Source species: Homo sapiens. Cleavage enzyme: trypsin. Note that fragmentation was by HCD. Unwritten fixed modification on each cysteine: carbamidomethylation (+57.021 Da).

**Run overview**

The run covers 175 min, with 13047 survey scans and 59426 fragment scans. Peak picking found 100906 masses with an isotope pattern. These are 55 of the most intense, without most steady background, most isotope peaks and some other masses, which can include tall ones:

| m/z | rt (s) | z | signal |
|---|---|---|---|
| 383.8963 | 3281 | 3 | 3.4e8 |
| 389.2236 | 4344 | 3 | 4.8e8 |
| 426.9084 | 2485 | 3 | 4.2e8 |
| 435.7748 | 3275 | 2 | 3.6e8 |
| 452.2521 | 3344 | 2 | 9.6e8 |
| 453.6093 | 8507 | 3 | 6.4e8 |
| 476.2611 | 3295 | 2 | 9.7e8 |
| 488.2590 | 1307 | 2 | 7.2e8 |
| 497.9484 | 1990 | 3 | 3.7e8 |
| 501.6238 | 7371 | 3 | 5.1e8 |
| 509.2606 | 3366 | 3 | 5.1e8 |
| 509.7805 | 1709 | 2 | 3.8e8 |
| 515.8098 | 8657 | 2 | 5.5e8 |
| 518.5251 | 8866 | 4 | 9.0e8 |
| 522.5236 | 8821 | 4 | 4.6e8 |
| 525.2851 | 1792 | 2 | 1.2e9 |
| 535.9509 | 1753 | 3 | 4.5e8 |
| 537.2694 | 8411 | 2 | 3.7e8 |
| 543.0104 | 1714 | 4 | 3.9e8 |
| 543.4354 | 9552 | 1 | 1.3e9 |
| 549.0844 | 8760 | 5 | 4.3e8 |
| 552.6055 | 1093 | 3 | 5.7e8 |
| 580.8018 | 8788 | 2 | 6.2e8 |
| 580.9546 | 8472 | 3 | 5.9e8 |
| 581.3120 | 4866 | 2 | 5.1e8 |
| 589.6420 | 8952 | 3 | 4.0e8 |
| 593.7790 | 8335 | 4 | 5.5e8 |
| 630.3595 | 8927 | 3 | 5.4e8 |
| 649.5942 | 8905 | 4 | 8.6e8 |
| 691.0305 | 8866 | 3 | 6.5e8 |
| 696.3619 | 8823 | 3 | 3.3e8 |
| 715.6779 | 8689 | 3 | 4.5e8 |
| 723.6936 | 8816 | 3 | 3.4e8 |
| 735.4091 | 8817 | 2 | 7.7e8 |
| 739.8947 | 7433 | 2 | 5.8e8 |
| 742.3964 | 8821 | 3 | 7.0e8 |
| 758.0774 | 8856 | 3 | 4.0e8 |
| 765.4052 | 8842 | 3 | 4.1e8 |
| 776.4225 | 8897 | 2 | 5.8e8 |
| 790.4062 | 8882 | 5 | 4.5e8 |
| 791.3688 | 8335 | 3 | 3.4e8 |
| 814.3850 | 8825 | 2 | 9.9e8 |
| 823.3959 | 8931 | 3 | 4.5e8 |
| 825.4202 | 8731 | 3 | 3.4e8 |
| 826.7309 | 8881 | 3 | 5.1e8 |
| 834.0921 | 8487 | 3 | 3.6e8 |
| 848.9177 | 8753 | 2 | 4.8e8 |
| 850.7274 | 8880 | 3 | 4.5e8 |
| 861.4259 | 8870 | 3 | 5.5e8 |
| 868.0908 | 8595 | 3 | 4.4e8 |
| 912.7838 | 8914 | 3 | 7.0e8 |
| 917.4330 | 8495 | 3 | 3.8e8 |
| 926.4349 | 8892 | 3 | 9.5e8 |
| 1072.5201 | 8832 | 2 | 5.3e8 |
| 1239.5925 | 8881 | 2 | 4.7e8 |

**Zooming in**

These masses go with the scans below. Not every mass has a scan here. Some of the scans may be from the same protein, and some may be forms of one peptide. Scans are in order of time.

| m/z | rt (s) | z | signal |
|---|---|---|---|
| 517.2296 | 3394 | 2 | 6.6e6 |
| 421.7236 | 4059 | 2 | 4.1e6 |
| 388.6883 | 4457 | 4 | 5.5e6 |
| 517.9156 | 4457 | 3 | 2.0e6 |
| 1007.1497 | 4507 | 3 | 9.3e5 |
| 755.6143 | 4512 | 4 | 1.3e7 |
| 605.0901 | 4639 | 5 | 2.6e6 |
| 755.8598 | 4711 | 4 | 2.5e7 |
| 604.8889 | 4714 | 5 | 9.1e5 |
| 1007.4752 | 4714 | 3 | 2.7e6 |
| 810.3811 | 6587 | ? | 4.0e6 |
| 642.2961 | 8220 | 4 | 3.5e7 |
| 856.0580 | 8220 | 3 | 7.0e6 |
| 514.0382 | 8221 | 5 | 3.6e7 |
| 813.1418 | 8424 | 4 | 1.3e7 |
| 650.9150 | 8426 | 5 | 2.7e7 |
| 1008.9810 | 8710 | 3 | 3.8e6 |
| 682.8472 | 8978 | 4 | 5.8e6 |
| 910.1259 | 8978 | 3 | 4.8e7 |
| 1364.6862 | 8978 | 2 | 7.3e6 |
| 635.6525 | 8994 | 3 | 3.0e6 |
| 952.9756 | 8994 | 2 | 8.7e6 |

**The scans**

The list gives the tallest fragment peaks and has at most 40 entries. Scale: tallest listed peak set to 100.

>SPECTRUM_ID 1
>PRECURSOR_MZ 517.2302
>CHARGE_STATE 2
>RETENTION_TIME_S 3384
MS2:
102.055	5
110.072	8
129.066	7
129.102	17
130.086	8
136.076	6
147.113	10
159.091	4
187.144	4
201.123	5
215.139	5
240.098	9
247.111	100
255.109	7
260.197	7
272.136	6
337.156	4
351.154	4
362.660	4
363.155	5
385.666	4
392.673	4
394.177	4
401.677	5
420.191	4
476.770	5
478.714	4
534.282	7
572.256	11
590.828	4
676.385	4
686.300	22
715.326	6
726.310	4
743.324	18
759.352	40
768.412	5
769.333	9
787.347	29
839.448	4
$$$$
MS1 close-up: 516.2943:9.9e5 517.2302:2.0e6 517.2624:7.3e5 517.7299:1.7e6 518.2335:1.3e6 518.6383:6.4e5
Explained peaks: {"y2": 247.111, "b2": 272.136, "b4": 572.256, "b5": 686.300, "b6": 787.347, "b6^2": 394.177, "b2-NH3": 255.109, "b6-H2O": 769.333, "b6-NH3^2": 385.666, "a6": 759.352, "imm(W)": 159.091}
Match: DRWNNTPM
Reliability: highly likely, 95%
From: Glutaminase kidney isoform, mitochondrial (GLS, O94925)

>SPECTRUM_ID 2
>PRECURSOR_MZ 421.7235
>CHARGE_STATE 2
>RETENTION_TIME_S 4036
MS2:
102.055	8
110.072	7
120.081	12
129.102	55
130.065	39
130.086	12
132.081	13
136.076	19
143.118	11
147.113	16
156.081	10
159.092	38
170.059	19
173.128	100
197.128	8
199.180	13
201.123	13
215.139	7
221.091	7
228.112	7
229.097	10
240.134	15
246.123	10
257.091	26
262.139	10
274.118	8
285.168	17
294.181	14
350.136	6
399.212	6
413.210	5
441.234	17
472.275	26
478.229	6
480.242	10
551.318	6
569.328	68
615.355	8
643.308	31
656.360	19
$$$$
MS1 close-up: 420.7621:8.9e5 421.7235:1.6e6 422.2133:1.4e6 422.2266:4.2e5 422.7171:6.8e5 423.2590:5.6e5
Explained peaks: {"y1": 147.113, "y2": 262.139, "y4": 472.275, "y5": 569.328, "y5^2": 285.168, "y6": 656.360, "b2": 274.118, "y1-H2O": 129.102, "y1-NH3": 130.086, "y5-H2O": 551.318, "a2": 246.123, "parent-NH3^2": 413.210, "imm(W)": 159.092}
Match: WSPPLDK
Reliability: almost certain, 99%
From: Glutaminase kidney isoform, mitochondrial (GLS, O94925)

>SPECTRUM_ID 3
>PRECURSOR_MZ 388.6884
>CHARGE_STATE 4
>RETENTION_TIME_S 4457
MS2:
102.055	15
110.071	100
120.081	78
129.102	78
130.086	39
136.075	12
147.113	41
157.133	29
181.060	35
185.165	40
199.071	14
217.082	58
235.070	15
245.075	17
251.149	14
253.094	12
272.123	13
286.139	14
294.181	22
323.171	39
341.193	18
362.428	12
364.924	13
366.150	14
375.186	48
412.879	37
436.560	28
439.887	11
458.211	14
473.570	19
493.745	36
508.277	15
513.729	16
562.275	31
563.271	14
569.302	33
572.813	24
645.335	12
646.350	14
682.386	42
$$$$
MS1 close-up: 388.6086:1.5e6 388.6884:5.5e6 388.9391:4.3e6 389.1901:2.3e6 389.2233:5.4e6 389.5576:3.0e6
Explained peaks: {"y1": 147.113, "y2": 294.181, "y4": 508.277, "y5": 645.335, "y5^2": 323.171, "y8^2": 493.745, "y9^2": 562.275, "y9^3": 375.186, "y10^3": 412.879, "y11^3": 436.560, "b2": 245.075, "y1-H2O": 129.102, "y1-NH3": 130.086, "b9-H2O^2": 513.729, "a2": 217.082, "internal-LH": 251.149, "internal-HD": 253.094, "imm(E)": 102.055, "imm(H)": 110.071, "imm(F)": 120.081}
Match: DEALHFGHHDVFK
Reliability: almost certain, 99%
From: Glutaminase kidney isoform, mitochondrial (GLS, O94925)

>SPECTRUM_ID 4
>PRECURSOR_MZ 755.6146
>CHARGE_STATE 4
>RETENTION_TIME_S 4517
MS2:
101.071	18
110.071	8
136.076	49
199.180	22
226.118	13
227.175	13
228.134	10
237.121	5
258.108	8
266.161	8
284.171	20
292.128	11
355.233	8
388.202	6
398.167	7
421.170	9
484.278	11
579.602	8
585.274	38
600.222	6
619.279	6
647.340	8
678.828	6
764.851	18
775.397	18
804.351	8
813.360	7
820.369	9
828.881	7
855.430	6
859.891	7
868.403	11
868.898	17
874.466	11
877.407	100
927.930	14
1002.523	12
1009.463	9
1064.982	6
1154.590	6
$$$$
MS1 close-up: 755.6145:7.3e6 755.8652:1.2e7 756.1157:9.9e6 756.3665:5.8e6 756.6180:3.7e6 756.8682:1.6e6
Explained peaks: {"y2": 284.171, "y7": 855.430, "y10": 1154.590, "y12^2": 678.828, "y14^2": 764.851, "y15^2": 828.881, "y16^2": 877.407, "y16^3": 585.274, "y17^2": 927.930, "y18^2": 1009.463, "b2": 227.175, "b3": 355.233, "b4": 484.278, "b5": 647.340, "b6": 775.397, "b7": 874.466, "b8": 1002.523, "y2-H2O": 266.161, "y15-NH3^2": 820.369, "y16-H2O^2": 868.403, "y16-NH3^2": 868.898, "y19-NH3^2": 1064.982, "a2": 199.180, "internal-PQ": 226.118, "internal-QV": 228.134, "internal-QE": 258.108, "internal-YQ": 292.128, "internal-PQGD": 398.167, "internal-QEY": 421.170, "internal-PQGDSD": 600.222, "imm(Q)": 101.071, "imm(H)": 110.071, "imm(Y)": 136.076}
Match: ILQEYQVQYTPQGDSDNGKENQTVHK
Reliability: almost certain, 99%
From: Glutaminase kidney isoform, mitochondrial (GLS, O94925)

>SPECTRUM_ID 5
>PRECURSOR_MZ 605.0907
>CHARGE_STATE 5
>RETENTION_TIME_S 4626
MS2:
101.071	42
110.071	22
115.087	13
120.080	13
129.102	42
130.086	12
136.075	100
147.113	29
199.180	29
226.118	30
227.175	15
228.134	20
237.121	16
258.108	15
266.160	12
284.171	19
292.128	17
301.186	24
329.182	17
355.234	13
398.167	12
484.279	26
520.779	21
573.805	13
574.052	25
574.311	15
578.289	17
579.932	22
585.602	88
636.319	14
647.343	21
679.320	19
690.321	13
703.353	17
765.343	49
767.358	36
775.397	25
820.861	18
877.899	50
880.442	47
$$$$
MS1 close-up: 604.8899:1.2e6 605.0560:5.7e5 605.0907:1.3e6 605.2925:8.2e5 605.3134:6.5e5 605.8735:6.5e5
Explained peaks: {"y1": 147.113, "y2": 284.171, "y9^2": 520.779, "y10^2": 578.289, "y12^2": 679.320, "y14^2": 765.343, "y16^2": 877.899, "y16^3": 585.602, "b2": 227.175, "b3": 355.234, "b4": 484.279, "b5": 647.343, "b6": 775.397, "y1-H2O": 129.102, "y1-NH3": 130.086, "y2-H2O": 266.160, "y15-NH3^2": 820.861, "a2": 199.180, "internal-PQ": 226.118, "internal-QV": 228.134, "internal-QE": 258.108, "internal-YQ": 292.128, "internal-QTV": 329.182, "internal-PQGD": 398.167, "imm(Q)": 101.071, "imm(H)": 110.071, "imm(Y)": 136.075}
Match: ILQEYQVQYTPQGDSDN(deam)GKENQTVHK as its M+1 isotope
Reliability: highly likely, 85%
From: Glutaminase kidney isoform, mitochondrial (GLS, O94925)

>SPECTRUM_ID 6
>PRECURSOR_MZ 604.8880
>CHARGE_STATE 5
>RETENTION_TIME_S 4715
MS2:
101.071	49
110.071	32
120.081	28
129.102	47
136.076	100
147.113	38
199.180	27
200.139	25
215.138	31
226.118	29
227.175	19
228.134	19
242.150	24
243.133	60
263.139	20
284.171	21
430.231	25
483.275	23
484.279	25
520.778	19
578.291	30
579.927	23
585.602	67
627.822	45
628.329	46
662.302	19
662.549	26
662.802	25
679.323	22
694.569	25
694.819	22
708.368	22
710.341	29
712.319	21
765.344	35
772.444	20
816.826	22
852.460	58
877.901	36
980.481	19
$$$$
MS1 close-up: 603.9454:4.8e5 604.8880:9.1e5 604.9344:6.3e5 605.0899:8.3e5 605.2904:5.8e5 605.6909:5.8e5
Relative to scan 4, the neutral mass is about 0.97 Da heavier. The peaks in common include that scan's b2, b4 and y2. Moved by the same mass, divided by the ion's charge: scan 4's y12^2 to 679.323, y14^2 to 765.344, y16^2 to 877.901, y16^3 to 585.602.
Explained peaks: {"y1": 147.113, "y2": 284.171, "y9^2": 520.778, "y10^2": 578.291, "y12^2": 679.323, "y14^2": 765.344, "y16^2": 877.901, "y16^3": 585.602, "b2": 227.175, "b4": 484.279, "y1-H2O": 129.102, "a2": 199.180, "imm(Q)": 101.071, "imm(H)": 110.071, "imm(Y)": 136.076}
Match: ILQEYQVQYTPQGDSDN(deam)GKENQTVHK
Reliability: highly likely, 85%
From: Glutaminase kidney isoform, mitochondrial (GLS, O94925)

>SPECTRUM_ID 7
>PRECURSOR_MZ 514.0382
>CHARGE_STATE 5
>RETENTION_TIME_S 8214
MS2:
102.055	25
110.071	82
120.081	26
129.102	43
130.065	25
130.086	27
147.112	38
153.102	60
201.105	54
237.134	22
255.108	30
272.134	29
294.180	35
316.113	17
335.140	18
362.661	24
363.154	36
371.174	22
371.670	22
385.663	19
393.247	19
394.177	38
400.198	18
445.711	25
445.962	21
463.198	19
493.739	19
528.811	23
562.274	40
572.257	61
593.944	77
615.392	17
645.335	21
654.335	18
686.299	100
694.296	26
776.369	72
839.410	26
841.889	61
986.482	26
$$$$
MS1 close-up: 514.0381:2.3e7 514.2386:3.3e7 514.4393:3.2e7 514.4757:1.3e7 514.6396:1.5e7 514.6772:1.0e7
Relative to scan 3, this peptide measures about 1014.43 Da heavier. Recurring here: scan 3's y1, y2, y5 and y9^2.
Explained peaks: {"y1": 147.112, "y2": 294.180, "y3": 393.247, "y5": 645.335, "y7": 839.410, "y8": 986.482, "y9^2": 562.274, "y11^2": 654.335, "y13^2": 776.369, "y14^2": 841.889, "y15^3": 593.944, "b2": 272.134, "b4": 572.257, "b5": 686.299, "b6^2": 394.177, "y1-H2O": 129.102, "y1-NH3": 130.086, "b2-NH3": 255.108, "b5-NH3^2": 335.140, "b6-NH3^2": 385.663, "internal-DEA": 316.113, "imm(E)": 102.055, "imm(H)": 110.071, "imm(F)": 120.081}
Match: DRWNNTPMDEALHFGHHDVFK
Reliability: almost certain, 99%
From: Glutaminase kidney isoform, mitochondrial (GLS, O94925)

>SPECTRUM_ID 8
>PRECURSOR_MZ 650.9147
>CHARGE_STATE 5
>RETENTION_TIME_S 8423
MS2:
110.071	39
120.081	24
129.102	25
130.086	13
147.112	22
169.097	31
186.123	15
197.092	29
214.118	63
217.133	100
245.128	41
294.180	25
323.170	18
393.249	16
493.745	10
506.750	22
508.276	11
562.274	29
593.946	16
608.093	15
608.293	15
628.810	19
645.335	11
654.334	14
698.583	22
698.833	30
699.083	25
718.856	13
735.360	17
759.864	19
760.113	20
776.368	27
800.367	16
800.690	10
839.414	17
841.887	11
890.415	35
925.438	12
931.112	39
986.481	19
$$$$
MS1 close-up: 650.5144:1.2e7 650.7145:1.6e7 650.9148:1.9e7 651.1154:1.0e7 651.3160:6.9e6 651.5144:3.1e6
Explained peaks: {"y1": 147.112, "y2": 294.180, "y3": 393.249, "y4": 508.276, "y5": 645.335, "y5^2": 323.170, "y7": 839.414, "y8": 986.481, "y8^2": 493.745, "y9^2": 562.274, "y11^2": 654.334, "y12^2": 718.856, "y13^2": 776.368, "y14^2": 841.887, "y15^2": 890.415, "y15^3": 593.946, "y23^3": 931.112, "b2": 214.118, "b12^2": 735.360, "y1-H2O": 129.102, "y1-NH3": 130.086, "b2-NH3": 197.092, "a2": 186.123, "internal-PF-CO": 217.133, "internal-PF": 245.128, "imm(H)": 110.071, "imm(F)": 120.081}
Match: VNPFPKDRWNNTPMDEALHFGHHDVFK as its M+2 isotope
Reliability: almost certain, 98%
From: Glutaminase kidney isoform, mitochondrial (GLS, O94925)

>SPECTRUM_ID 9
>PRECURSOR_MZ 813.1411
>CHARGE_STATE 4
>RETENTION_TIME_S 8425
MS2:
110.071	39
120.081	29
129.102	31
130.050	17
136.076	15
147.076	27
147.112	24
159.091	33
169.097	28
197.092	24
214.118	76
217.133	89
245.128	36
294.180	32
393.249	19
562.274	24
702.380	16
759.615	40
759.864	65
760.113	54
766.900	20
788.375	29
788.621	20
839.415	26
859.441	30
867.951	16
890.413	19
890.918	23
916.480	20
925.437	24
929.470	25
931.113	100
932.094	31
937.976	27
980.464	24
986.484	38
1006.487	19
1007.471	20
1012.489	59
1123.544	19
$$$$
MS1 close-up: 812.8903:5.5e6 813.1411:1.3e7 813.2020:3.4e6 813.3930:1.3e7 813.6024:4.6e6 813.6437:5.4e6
Explained peaks: {"y1": 147.112, "y2": 294.180, "y3": 393.249, "y7": 839.415, "y8": 986.484, "y9": 1123.544, "y9^2": 562.274, "y15^2": 890.413, "y23^3": 931.113, "y25^3": 1012.489, "y25^4": 759.615, "b2": 214.118, "y1-H2O": 129.102, "b2-NH3": 197.092, "internal-PF-CO": 217.133, "internal-PF": 245.128, "imm(H)": 110.071, "imm(F)": 120.081, "imm(W)": 159.091, "y25^4 M+1": 759.864, "y25^4 M+2": 760.113, "y15^2 M+1": 890.918}
Match: VNPFPKDRWNNTPMDEALHFGHHDVFK as its M+1 isotope
Reliability: more likely than not, 70%
Lower-ranked matches: VNPFPKDRWNN(deam)TPMDEALHFGHHDVFK [less likely, 10%]; VNPFPKDRWN(deam)NTPMDEALHFGHHDVFK [less likely, 10%]
From: Glutaminase kidney isoform, mitochondrial (GLS, O94925)

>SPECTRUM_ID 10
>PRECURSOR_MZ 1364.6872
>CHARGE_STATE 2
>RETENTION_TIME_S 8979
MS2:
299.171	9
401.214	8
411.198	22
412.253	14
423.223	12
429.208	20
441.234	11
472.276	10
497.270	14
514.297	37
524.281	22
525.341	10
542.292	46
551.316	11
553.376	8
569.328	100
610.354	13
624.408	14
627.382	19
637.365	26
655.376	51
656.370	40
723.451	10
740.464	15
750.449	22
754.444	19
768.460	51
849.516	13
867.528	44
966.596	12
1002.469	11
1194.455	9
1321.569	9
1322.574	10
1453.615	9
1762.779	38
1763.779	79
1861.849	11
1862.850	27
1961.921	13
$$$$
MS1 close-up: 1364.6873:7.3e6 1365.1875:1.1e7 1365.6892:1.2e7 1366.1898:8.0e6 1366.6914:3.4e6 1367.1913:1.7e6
Explained peaks: {"y4": 472.276, "y5": 569.328, "y8": 1002.469, "y11": 1321.569, "y15": 1762.779, "y16": 1861.849, "b6": 429.208, "b7": 542.292, "b8": 655.376, "b9": 768.460, "b10": 867.528, "b11": 966.596, "y5-H2O": 551.316, "b6-H2O": 411.198, "b7-H2O": 524.281, "b8-H2O": 637.365, "b9-H2O": 750.449, "b10-H2O": 849.516, "a6": 401.214, "a7": 514.297, "a8": 627.382, "a9": 740.464, "internal-AGGI": 299.171, "internal-PPLD": 423.223, "y11 M+1": 1322.574, "y15 M+1": 1763.779}
Match: SGVAGGILLVVPNVMGMMCWSPPLDK
Reliability: highly likely, 90%
From: Glutaminase kidney isoform, mitochondrial (GLS, O94925)

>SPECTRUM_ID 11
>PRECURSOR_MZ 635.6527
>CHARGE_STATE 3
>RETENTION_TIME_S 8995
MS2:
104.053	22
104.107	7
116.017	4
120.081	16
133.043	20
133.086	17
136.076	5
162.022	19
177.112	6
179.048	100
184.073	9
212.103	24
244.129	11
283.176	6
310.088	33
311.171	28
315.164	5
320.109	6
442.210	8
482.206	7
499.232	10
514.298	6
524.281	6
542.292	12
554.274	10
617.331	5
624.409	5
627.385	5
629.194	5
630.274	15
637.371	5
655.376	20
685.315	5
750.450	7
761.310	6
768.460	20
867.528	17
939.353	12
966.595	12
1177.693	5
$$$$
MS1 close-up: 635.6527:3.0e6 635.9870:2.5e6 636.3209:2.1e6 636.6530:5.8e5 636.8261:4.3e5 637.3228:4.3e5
Against scan 10, the neutral mass is about 823.42 Da lighter. Recurring here: scan 10's b7, b8, b9, b10 and b11. Shifted by that mass: that scan's y8 to 179.048 (y1 here), y15 to 939.353 (y8 here).
Explained peaks: {"y1": 179.048, "y2": 310.088, "y5": 629.194, "y8": 939.353, "b3": 244.129, "b4": 315.164, "b7": 542.292, "b8": 655.376, "b9": 768.460, "b10": 867.528, "b11": 966.595, "b13": 1177.693, "b7-H2O": 524.281, "b8-H2O": 637.371, "b9-H2O": 750.450, "a7": 514.298, "a8": 627.385, "internal-PN": 212.103, "internal-VPN": 311.171, "internal-MGM": 320.109, "internal-PNVM": 442.210, "internal-PNVMG": 499.232, "internal-PNVMGM": 630.274, "imm(M)": 104.053, "imm(C(cam))": 133.043}
Match: SGVAGGILLVVPNVMGMMC
Reliability: almost certain, 99%
From: Glutaminase kidney isoform, mitochondrial (GLS, O94925)

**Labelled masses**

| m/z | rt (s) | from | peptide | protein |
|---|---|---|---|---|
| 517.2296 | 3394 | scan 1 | DRWNNTPM | GLS |
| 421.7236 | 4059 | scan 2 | WSPPLDK | GLS |
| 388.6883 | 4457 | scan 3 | DEALHFGHHDVFK | GLS |
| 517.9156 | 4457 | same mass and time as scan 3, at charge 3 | DEALHFGHHDVFK | GLS |
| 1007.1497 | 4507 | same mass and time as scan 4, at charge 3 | ILQEYQVQYTPQGDSDNGKENQTVHK | GLS |
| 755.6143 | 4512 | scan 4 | ILQEYQVQYTPQGDSDNGKENQTVHK | GLS |
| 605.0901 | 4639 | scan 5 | ILQEYQVQYTPQGDSDN(deam)GKENQTVHK as its M+1 isotope | GLS |
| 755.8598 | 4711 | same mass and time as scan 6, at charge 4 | ILQEYQVQYTPQGDSDN(deam)GKENQTVHK | GLS |
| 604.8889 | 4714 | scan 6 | ILQEYQVQYTPQGDSDN(deam)GKENQTVHK | GLS |
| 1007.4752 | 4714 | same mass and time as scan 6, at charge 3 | ILQEYQVQYTPQGDSDN(deam)GKENQTVHK | GLS |
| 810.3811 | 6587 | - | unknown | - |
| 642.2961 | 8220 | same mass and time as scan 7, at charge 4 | DRWNNTPMDEALHFGHHDVFK | GLS |
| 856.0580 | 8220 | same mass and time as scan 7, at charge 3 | DRWNNTPMDEALHFGHHDVFK | GLS |
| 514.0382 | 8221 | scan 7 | DRWNNTPMDEALHFGHHDVFK | GLS |
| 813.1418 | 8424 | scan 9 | VNPFPKDRWNNTPMDEALHFGHHDVFK as its M+1 isotope (uncertain) | GLS |
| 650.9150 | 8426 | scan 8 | VNPFPKDRWNNTPMDEALHFGHHDVFK as its M+2 isotope | GLS |
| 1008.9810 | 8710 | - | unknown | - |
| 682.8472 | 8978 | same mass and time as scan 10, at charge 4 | SGVAGGILLVVPNVMGMMCWSPPLDK | GLS |
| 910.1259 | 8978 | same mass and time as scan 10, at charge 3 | SGVAGGILLVVPNVMGMMCWSPPLDK | GLS |
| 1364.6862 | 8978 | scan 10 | SGVAGGILLVVPNVMGMMCWSPPLDK | GLS |
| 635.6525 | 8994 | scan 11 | SGVAGGILLVVPNVMGMMC | GLS |
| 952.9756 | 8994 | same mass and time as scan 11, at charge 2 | SGVAGGILLVVPNVMGMMC | GLS |

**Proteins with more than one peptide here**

- Scans 1, 2, 3, 4, 5, 6, 7, 8, 9, 10 and 11: 8 peptides of Glutaminase kidney isoform, mitochondrial (GLS, O94925). These scans cover residues 482-507 and 611-663 of its 669 residues.